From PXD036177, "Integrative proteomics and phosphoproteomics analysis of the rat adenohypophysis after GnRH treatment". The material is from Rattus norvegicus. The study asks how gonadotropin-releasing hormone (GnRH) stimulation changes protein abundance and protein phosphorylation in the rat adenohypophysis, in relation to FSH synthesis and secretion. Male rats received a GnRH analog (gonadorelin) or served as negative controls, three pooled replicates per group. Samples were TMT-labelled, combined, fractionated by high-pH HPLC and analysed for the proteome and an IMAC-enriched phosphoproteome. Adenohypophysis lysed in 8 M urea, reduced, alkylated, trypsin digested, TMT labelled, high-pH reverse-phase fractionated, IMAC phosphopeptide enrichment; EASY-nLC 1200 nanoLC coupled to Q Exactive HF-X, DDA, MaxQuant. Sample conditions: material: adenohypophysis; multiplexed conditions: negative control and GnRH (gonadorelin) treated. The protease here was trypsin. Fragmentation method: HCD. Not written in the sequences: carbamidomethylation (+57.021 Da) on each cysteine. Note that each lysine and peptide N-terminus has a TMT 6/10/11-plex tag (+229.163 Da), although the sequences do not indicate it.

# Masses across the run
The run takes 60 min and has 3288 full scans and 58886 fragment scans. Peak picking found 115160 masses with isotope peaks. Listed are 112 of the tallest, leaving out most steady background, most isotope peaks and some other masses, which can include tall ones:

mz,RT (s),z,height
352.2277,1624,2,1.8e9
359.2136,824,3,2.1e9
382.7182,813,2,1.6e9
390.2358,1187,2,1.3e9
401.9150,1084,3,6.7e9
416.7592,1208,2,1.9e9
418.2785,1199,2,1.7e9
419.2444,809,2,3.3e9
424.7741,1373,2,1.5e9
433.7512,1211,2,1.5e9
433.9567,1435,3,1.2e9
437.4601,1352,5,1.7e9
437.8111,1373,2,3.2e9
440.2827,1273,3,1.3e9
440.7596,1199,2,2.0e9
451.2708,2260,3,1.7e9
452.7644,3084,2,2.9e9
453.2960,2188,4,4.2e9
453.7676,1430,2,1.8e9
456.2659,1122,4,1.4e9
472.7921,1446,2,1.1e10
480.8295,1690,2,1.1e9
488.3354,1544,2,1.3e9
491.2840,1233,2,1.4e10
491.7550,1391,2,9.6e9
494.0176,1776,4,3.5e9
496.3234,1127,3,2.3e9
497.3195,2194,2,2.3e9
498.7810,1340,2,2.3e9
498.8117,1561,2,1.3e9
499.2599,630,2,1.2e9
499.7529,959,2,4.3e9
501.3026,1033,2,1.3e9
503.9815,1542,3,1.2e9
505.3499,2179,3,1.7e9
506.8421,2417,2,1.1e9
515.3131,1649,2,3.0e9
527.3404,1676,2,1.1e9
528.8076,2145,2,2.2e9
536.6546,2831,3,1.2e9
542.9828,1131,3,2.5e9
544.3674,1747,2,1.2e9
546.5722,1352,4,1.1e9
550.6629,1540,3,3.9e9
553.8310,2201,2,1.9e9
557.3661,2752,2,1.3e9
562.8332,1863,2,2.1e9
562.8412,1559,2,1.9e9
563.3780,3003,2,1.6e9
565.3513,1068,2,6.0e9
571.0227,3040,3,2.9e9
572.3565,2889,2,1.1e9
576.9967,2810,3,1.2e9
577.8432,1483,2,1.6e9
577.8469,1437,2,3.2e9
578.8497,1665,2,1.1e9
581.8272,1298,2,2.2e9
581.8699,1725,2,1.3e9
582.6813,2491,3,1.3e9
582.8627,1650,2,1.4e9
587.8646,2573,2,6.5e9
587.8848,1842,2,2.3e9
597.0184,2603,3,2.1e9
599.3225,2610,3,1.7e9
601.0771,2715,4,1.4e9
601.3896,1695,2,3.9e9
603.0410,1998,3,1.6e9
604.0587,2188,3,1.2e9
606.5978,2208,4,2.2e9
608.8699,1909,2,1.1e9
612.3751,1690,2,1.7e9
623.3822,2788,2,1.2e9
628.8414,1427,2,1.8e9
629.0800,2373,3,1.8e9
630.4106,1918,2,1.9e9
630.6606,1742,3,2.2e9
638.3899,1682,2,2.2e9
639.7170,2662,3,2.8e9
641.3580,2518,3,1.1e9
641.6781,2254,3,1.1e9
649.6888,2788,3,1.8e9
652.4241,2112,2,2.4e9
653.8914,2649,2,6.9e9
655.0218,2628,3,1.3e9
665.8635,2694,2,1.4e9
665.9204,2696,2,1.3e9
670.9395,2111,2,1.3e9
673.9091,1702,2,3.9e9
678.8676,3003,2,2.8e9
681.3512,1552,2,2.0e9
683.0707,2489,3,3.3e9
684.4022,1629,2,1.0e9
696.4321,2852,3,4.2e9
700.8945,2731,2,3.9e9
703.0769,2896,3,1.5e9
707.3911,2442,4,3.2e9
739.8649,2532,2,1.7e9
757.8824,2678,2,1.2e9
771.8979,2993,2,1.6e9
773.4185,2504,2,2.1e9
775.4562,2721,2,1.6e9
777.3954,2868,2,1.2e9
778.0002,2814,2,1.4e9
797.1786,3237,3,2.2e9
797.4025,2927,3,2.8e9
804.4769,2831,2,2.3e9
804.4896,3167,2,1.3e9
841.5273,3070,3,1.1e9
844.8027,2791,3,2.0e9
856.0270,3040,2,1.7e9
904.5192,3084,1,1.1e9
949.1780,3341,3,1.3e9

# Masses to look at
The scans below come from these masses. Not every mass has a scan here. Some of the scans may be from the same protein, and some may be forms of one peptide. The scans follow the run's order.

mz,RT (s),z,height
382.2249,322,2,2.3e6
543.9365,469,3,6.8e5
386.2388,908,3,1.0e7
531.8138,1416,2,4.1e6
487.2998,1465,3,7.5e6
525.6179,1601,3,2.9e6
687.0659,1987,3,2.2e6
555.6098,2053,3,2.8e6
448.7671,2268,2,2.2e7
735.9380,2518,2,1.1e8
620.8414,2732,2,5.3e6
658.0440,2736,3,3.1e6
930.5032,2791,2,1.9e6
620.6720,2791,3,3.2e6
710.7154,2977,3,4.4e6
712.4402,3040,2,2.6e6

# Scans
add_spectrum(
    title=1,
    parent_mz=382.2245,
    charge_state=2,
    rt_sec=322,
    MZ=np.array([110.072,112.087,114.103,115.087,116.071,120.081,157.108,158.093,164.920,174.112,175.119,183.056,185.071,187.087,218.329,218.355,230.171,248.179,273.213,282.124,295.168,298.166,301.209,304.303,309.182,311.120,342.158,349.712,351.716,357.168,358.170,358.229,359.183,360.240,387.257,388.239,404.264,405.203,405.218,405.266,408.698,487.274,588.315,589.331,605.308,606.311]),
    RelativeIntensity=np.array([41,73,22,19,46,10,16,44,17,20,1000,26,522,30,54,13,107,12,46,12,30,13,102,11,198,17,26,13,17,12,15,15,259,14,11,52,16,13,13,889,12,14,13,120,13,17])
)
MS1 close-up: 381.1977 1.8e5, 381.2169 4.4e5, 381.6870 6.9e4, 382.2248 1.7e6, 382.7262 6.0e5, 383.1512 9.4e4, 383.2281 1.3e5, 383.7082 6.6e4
Ranking: no reliable match

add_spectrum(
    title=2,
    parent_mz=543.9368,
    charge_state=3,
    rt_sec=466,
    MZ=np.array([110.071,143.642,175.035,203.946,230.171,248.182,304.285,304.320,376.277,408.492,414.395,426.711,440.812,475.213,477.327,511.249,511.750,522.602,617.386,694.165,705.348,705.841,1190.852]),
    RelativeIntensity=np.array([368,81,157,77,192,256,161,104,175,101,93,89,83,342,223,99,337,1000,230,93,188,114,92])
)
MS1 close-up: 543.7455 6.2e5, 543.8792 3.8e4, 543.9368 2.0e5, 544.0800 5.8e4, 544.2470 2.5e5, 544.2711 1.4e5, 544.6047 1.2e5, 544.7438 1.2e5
Ranking: {"RCCQDGM(ox)TK": "fairly confident, 90%"}
From: Complement C4 (C4, P08649)
Fragment ions:
522.602 → prec-CH4SO+++
475.213 → b5++
617.386 → y4-CH4SO
477.327 → y2
230.171 → whole tag
376.277 → y1

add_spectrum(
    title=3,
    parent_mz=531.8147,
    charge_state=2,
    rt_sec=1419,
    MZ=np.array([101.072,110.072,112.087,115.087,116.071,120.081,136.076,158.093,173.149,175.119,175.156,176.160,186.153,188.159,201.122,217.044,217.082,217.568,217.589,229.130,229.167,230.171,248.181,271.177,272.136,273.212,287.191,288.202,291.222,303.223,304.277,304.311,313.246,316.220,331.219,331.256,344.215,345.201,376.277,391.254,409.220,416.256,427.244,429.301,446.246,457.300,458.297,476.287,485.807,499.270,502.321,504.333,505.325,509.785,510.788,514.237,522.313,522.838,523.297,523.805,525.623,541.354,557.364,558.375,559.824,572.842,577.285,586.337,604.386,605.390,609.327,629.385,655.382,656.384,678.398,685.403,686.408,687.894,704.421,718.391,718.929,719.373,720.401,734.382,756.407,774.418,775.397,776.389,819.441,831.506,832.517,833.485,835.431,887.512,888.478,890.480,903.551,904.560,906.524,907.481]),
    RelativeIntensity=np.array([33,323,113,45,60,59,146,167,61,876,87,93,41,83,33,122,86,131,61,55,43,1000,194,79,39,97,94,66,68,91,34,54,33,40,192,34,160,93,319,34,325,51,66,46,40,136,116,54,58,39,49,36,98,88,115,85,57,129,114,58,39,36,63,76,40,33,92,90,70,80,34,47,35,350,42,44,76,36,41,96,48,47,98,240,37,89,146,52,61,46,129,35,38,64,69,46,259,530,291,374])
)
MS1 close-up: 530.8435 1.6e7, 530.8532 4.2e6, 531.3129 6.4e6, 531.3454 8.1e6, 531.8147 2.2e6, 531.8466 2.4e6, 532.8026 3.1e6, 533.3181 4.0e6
Ranking: not identified

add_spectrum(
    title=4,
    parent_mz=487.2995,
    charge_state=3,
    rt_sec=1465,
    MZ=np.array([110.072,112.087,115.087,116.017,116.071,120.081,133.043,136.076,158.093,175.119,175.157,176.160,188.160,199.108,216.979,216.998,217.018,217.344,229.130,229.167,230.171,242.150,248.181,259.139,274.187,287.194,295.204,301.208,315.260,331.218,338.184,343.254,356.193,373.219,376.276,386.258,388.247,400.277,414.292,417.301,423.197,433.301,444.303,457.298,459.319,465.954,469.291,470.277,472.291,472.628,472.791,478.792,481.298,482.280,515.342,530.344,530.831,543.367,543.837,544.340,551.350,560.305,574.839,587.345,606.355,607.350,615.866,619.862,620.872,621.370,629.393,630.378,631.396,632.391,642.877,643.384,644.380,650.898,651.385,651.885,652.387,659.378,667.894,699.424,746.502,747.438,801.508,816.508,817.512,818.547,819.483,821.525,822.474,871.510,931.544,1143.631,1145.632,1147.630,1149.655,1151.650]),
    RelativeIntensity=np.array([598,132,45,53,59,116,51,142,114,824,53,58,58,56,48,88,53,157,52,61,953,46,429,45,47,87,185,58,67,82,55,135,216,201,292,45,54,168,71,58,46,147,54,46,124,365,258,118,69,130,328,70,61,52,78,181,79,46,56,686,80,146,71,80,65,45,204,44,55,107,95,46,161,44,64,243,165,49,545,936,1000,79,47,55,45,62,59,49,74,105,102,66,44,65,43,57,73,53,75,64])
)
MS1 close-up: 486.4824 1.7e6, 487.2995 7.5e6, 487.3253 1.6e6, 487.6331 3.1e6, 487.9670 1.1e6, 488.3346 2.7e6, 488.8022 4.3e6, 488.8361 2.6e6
Ranking: {"GLCVAKPTR": "confident, 99%"}
From: Complement C4 (C4, P08649)
Fragment ions:
230.171 → whole tag
175.119 → y1
544.340 → b6++
643.384 → b8++
356.193 → y3-NH3
373.219 → y3
400.277 → b2
560.305 → b3
112.087 → immonium R-NH3
158.093 → y1-NH3
287.194 → b1
587.345 → y8++
659.378 → b4
481.298 → prec-H2O+++
801.508 → y5
133.043 → immonium C(cam)
259.139 → y2-NH3

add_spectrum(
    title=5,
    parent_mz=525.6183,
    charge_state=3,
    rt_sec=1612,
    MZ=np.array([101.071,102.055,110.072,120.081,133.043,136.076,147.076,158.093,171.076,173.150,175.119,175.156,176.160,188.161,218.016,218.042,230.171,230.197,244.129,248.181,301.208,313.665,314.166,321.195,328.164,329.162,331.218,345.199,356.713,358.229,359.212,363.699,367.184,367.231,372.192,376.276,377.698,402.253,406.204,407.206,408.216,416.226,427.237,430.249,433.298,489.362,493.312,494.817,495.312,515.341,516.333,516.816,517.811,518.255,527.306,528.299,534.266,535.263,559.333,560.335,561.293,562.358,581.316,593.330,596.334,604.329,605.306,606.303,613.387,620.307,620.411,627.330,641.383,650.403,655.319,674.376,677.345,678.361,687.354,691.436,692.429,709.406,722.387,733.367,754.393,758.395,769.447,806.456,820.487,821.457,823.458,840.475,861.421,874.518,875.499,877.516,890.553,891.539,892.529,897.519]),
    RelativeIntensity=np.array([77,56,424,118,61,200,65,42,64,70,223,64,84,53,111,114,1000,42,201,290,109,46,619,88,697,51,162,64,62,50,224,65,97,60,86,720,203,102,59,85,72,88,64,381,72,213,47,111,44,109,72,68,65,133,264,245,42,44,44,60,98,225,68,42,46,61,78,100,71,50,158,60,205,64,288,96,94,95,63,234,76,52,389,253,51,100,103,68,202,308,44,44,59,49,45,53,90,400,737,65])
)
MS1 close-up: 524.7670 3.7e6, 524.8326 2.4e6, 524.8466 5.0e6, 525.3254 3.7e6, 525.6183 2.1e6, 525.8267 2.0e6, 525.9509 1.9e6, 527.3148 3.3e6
Ranking: {"ACGHVVCWK": "confident, 99%"}
From: FYVE, RhoGEF and PH domain-containing protein 4 (Fgd4, O88387)
Fragment ions:
230.171 → whole tag
376.276 → y1
328.164 → b4++
110.072 → immonium H
722.387 → y3
821.457 → y4
655.319 → b4
562.358 → y2
377.698 → b5++
301.208 → b1
427.237 → b6++
133.043 → immonium C(cam)
754.393 → b5

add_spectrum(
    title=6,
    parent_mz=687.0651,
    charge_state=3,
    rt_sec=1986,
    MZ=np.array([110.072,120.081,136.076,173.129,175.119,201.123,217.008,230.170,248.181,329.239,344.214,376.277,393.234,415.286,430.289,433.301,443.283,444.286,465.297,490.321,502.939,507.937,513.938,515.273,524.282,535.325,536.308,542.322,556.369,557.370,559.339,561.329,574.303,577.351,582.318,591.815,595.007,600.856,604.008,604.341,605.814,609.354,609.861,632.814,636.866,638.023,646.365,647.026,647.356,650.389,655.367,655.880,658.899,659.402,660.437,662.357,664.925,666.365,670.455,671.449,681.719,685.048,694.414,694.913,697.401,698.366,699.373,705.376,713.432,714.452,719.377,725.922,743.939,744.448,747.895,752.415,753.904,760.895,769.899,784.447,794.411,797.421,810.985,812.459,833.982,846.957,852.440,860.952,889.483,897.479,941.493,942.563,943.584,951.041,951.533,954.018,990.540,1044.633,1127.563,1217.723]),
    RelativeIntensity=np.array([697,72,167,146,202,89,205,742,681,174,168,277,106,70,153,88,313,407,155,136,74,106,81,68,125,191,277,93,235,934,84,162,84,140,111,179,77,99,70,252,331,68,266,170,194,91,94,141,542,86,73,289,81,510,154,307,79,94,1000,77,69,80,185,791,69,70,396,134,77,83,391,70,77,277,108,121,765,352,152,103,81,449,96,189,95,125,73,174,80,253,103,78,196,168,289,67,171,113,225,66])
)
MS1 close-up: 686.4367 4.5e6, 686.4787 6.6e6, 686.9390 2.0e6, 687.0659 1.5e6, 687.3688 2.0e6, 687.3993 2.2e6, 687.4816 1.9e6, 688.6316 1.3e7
Ranking: {"YVYGKPVQGVAYTR": "fairly confident, 90%"}
From: Complement C4 (C4, P08649)
Fragment ions:
230.170 → whole tag
175.119 → y1
535.325 → b5++
990.540 → y9
136.076 → immonium Y
393.234 → b1
784.447 → y12++
810.985 → b11++
833.982 → y13++
666.365 → y6
794.411 → y7
655.367 → b3
725.922 → b9++

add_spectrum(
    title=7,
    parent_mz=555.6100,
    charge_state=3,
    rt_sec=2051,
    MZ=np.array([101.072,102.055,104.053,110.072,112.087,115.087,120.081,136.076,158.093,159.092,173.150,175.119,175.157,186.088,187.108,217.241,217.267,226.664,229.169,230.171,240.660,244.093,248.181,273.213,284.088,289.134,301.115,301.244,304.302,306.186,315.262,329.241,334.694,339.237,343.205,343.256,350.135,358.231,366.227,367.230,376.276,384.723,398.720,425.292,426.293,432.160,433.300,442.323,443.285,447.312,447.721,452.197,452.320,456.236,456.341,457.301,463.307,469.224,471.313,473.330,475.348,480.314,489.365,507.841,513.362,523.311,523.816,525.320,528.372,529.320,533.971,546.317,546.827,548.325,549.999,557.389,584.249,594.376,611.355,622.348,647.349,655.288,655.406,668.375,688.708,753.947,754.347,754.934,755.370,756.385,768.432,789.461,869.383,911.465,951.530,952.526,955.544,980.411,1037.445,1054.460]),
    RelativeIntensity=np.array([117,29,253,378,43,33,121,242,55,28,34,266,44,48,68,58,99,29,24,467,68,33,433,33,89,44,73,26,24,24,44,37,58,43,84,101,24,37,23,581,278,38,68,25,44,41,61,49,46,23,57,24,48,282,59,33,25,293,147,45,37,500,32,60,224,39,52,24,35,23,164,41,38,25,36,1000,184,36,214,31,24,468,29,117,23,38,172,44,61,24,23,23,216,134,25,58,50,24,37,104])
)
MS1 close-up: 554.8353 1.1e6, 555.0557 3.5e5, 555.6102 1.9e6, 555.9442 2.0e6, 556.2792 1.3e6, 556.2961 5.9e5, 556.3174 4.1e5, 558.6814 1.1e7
Ranking: {"HIMGQN(deam)VADYMR": "confident, 99%"}
From: Large ribosomal subunit protein uL18 (Rpl5, P09895)
Fragment ions:
367.230 → b1
480.314 → b2
655.288 → y5
230.171 → whole tag
110.072 → immonium H
469.224 → y3
456.236 → b6++
175.119 → y1
104.053 → immonium M
136.076 → immonium Y
869.383 → y7
611.355 → b3
584.249 → y4
754.347 → y6
911.465 → b6
668.375 → b4
101.072 → immonium Q
1054.460 → y9
301.115 → int GQN(deam)
398.720 → b5++
240.660 → b2++
334.694 → b4++
447.721 → b6-NH3++
158.093 → y1-NH3
186.088 → int GQ
452.320 → a2
289.134 → y2-NH3
339.237 → a1
112.087 → immonium R-NH3
1037.445 → y9-NH3
244.093 → int QN(deam)
452.197 → y3-NH3
350.135 → int ADY
306.186 → b3++
980.411 → y8-NH3

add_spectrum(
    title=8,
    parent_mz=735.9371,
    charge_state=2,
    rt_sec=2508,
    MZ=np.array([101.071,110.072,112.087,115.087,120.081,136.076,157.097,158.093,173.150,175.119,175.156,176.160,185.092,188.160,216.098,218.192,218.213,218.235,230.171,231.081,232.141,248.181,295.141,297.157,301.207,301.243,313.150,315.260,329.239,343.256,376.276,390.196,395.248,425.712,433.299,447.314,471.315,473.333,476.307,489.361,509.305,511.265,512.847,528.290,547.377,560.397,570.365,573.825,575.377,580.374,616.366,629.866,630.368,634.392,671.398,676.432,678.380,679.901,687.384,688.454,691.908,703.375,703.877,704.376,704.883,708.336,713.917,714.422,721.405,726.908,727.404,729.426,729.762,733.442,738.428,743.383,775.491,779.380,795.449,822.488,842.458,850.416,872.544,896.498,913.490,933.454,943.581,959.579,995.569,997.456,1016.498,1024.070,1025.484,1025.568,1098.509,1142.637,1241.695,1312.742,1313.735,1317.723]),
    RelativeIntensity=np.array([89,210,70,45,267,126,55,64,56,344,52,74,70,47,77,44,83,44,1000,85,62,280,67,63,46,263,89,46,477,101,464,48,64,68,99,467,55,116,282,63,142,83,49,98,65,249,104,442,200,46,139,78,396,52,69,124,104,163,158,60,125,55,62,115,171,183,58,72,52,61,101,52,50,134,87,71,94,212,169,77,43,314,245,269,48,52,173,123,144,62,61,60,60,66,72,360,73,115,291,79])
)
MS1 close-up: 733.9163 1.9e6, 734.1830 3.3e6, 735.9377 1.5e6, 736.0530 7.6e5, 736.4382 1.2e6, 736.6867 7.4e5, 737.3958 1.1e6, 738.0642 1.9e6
Ranking: {"VFVTGPLPAQGR": "confident, 99%"}
From: RCG54768, isoform CRA_b (rCG_54768, A6IJ79)
Fragment ions:
230.171 → whole tag
329.239 → b1
1142.637 → y11
175.119 → y1
476.307 → b2
896.498 → y9
120.081 → immonium F
301.243 → a1
575.377 → b3
943.581 → b7
795.449 → y8
995.569 → y10
733.442 → b5
528.290 → y5
101.071 → immonium Q
738.428 → y7
511.265 → y5-NH3
112.087 → immonium R-NH3
547.377 → a3
158.093 → y1-NH3
297.157 → int PAQ
232.141 → y2
721.405 → y7-NH3

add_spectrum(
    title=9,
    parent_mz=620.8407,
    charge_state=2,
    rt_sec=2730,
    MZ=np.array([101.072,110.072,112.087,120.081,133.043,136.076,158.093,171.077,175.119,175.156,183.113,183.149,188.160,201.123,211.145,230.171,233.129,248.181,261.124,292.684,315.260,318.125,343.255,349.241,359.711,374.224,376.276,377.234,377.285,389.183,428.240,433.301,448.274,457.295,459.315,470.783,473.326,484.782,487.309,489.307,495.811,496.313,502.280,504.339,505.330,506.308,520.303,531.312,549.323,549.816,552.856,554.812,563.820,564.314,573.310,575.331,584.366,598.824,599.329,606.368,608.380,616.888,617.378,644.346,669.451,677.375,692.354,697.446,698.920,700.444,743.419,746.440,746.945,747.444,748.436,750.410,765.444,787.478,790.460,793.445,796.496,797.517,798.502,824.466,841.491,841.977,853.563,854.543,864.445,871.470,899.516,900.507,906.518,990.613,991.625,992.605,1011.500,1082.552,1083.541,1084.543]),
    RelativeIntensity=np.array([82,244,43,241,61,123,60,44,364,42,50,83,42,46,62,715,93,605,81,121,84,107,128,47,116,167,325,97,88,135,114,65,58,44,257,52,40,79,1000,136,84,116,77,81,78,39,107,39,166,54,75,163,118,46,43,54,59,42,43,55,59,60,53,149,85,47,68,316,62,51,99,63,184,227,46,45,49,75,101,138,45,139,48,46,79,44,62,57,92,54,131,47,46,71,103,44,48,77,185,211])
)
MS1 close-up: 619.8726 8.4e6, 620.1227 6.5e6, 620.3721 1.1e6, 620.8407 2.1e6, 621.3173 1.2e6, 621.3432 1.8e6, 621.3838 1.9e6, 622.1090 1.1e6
Ranking: {"FATPFLCR": "fairly confident, 90%"}
From: Lipid droplet-associated hydrolase (Ldah, Q5HZX7)
Fragment ions:
230.171 → whole tag
175.119 → y1
120.081 → immonium F
549.323 → b3
793.445 → b5
318.125 → y2-NH3
377.234 → b1
864.445 → y7
692.354 → y5
133.043 → immonium C(cam)
158.093 → y1-NH3
448.274 → b2
765.444 → a5
349.241 → a1
906.518 → b6
112.087 → immonium R-NH3
531.312 → b3-H2O

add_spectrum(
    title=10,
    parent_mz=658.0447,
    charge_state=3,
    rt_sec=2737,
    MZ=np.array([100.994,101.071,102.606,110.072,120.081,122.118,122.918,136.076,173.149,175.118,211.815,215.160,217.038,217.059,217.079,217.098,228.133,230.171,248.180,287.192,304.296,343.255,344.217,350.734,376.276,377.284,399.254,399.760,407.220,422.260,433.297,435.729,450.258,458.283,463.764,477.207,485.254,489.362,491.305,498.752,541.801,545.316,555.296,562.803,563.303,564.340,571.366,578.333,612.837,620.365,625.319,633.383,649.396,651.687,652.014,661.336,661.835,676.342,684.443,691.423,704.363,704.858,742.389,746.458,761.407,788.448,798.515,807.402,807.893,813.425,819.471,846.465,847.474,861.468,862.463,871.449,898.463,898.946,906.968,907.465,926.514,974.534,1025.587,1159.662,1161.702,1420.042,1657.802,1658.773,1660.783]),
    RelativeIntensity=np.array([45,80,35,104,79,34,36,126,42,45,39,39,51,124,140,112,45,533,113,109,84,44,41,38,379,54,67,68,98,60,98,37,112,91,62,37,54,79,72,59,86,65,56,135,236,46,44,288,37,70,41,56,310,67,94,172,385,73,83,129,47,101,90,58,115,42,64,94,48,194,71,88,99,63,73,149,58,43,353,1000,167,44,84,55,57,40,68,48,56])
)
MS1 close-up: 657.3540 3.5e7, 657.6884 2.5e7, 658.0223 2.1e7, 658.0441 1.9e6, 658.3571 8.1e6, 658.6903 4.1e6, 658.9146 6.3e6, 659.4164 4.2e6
Ranking: {"NPDSVALVQQLSDK": "confident, 99%"}
From: Sterile alpha motif domain containing 9 (Samd9, A0A0G2JVW6)
Fragment ions:
230.171 → whole tag
376.276 → y1
578.333 → y3
813.425 → b6
926.514 → b7
691.423 → y4
742.389 → b5
1025.587 → b8
101.071 → immonium Q
491.305 → y2
819.471 → y5
344.217 → b1
625.319 → b4-H2O

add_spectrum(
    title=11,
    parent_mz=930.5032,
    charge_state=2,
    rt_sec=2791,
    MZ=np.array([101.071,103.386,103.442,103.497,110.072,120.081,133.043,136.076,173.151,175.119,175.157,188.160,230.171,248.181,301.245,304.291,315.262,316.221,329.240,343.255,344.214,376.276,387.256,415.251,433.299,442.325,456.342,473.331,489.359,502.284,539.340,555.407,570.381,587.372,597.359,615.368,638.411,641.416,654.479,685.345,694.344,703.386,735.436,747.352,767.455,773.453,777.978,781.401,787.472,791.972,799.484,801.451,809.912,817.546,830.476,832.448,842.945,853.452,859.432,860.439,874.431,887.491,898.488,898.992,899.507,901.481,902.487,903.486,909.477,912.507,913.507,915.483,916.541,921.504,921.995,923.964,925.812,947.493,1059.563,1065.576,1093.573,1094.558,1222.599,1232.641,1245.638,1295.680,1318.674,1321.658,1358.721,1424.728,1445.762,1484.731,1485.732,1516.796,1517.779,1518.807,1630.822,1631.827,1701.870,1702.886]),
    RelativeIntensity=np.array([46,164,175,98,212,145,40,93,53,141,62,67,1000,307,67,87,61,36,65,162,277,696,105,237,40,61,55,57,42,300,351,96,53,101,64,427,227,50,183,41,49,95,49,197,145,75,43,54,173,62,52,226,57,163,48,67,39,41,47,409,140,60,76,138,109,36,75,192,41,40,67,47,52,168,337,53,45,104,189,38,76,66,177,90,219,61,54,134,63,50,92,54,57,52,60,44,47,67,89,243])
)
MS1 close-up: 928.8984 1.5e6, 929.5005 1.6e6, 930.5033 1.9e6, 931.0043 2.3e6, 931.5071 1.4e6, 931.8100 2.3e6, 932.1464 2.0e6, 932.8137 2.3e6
Ranking: {"NASLWEYEVYK": "confident, 99%"}
From: Vacuolar protein sorting-associated protein 41 homolog (Vps41, A0A8I5ZWM9)
Fragment ions:
230.171 → whole tag
376.276 → y1
615.368 → b4
539.340 → y2
921.995 → prec-NH3++
502.284 → b3
344.214 → b1
415.251 → b2
638.411 → y3
801.451 → b5
1245.638 → y7
1059.563 → y6
1222.599 → b8
921.504 → prec-H2O++
767.455 → y4
1321.658 → b9
387.256 → a2
587.372 → a4
136.076 → immonium Y
1445.762 → y9
773.453 → a5
597.359 → b4-H2O
1358.721 → y8
1485.732 → b10 isotope
1484.731 → b10
1516.796 → y10
912.507 → y5-H2O
316.221 → a1

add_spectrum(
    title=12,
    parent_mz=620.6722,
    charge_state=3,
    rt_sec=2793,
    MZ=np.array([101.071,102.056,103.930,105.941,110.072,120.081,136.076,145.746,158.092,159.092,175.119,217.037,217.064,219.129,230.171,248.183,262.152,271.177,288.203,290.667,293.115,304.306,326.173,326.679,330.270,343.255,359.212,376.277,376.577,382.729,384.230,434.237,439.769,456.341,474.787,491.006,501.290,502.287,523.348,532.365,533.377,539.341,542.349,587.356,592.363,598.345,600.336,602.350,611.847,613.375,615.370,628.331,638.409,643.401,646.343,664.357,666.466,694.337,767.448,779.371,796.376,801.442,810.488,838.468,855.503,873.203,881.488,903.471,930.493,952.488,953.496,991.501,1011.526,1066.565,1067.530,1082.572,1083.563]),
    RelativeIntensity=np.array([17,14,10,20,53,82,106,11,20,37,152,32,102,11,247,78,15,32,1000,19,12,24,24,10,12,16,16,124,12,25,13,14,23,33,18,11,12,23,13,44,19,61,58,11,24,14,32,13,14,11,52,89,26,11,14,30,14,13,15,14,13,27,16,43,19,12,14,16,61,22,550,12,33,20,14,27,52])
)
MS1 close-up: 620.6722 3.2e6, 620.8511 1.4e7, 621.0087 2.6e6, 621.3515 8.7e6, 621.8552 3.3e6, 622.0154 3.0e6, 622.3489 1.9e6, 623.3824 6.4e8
The same neutral mass as scan 11, at another charge and at about the same time. Recurring here: that scan's b3, b4, b5, y1, y2, y3 and y4.
Ranking: {"NASLWEYEVYK": "fairly confident, 90%"}
From: Vacuolar protein sorting-associated protein 41 homolog (Vps41, A0A8I5ZWM9)
Fragment ions:
230.171 → whole tag
376.277 → y1
136.076 → immonium Y
930.493 → b6
539.341 → y2
615.370 → b4
159.092 → immonium W
801.442 → b5
638.409 → y3
502.287 → b3
767.448 → y4
598.345 → b4-NH3
102.056 → immonium E
384.230 → y4++

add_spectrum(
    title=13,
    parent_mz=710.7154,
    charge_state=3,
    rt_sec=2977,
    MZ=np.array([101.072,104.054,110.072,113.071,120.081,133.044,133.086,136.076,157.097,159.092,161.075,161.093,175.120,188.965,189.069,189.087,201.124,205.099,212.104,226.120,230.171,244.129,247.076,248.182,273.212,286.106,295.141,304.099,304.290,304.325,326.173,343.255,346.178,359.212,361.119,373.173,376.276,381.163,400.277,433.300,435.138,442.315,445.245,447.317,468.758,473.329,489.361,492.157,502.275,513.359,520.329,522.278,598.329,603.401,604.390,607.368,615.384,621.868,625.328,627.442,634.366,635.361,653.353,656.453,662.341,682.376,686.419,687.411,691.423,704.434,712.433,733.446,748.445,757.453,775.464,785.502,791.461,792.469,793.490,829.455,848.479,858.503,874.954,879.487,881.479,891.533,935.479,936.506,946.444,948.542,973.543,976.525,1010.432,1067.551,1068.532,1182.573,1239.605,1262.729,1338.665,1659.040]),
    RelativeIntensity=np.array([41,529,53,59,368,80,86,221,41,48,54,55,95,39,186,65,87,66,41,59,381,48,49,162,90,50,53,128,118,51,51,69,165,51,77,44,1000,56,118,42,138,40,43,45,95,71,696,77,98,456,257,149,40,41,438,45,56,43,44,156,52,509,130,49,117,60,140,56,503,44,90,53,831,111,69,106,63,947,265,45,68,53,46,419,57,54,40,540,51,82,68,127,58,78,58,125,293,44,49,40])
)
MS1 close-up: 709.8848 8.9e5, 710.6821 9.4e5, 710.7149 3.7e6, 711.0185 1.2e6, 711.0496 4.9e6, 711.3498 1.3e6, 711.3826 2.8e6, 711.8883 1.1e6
Ranking: {"EYLIMGMDGVTSDLK": "confident, 99%"}
From: Complement C4 (C4, P08649)
Fragment ions:
376.276 → y1
792.469 → y5
748.445 → b4
489.361 → y2
936.506 → b6
104.054 → immonium M
635.361 → b3
691.423 → y4
604.390 → y3
879.487 → b5
230.171 → whole tag
1239.605 → b9
136.076 → immonium Y
189.069 → int MG
522.278 → b2
435.138 → int MGMD
304.099 → int GMD
1182.573 → b8
201.124 → int VT
1067.551 → b7
361.119 → int GMDG
189.087 → int TS
161.093 → int TS-CO
161.075 → int MG-CO
891.533 → y6
359.212 → b1
247.076 → int MD
1338.665 → b10
607.368 → a3
373.173 → int DGVT
157.097 → int GV

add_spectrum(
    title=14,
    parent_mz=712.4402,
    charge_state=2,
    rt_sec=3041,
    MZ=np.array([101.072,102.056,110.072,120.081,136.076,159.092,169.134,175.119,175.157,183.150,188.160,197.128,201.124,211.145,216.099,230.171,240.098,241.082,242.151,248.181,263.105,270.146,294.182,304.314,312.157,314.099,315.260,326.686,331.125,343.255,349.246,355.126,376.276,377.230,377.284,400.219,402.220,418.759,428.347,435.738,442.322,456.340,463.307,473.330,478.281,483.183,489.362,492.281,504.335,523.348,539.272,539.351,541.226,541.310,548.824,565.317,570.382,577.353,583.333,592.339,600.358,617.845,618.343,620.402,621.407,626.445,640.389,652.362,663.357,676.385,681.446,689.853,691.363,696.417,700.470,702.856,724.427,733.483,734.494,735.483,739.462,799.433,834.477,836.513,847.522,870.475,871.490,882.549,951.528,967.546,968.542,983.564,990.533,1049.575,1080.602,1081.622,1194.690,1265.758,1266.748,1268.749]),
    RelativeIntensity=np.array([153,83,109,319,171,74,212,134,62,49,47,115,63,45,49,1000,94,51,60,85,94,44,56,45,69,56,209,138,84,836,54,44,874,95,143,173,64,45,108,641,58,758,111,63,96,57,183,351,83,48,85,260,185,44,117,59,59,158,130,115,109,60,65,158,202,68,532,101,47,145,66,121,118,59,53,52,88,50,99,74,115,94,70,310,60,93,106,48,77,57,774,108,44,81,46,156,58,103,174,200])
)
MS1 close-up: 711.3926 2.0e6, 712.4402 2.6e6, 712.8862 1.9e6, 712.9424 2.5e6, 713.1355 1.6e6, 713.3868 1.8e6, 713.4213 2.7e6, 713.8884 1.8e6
Ranking: {"LLPFFNSK": "confident, 99%"}
From: Sterile alpha motif domain containing 9 (Samd9, A0A0G2JVW6)
Fragment ions:
230.171 → whole tag
376.276 → y1
343.255 → b1
968.542 → y6
456.340 → b2
120.081 → immonium F
315.260 → a1
577.353 → y3
1081.622 → y7
463.307 → y2
428.347 → a2
871.490 → y5
724.427 → y4
951.528 → y6-NH3
847.522 → b5
700.470 → b4
541.310 → y7++
Looks chimeric with: GDHLFALLSSEIQQEDPVTYK, 4+, precursor 712.89. Ions: b2 402.220, y3 640.389, b4 652.362, y4 739.462, b5 799.433, y5 836.513, b6 870.475

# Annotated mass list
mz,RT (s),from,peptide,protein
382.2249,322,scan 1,unassigned,-
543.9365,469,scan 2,RCCQDGM(ox)TK,C4
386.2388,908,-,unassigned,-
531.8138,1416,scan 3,unassigned,-
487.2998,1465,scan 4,GLCVAKPTR,C4
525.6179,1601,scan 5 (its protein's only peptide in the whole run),ACGHVVCWK,Fgd4 (rests on one peptide)
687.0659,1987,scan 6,YVYGKPVQGVAYTR,C4
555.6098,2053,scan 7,HIMGQN(deam)VADYMR,Rpl5
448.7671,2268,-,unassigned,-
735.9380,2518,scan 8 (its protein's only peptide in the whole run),VFVTGPLPAQGR,"RCG54768, isoform CRA_b (A6IJ79) (rests on one peptide)"
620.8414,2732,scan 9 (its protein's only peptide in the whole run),FATPFLCR,Ldah (rests on one peptide)
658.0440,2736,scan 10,NPDSVALVQQLSDK,Samd9
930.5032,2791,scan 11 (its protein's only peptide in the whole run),NASLWEYEVYK,Vps41 (rests on one peptide)
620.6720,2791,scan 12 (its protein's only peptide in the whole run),NASLWEYEVYK,Vps41 (rests on one peptide)
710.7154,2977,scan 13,EYLIMGMDGVTSDLK,C4
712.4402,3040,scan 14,LLPFFNSK,Samd9

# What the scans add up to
- Scans 2, 4, 6 and 13: 4 peptides of Complement C4 (C4, P08649). These scans cover residues 268-281, 699-707, 815-823 and 1675-1689 of its 1737 residues.
- Scans 10 and 14: 2 peptides of Sterile alpha motif domain containing 9 (Samd9, A0A0G2JVW6). These scans cover residues 853-866 and 1219-1226 of its 1593 residues.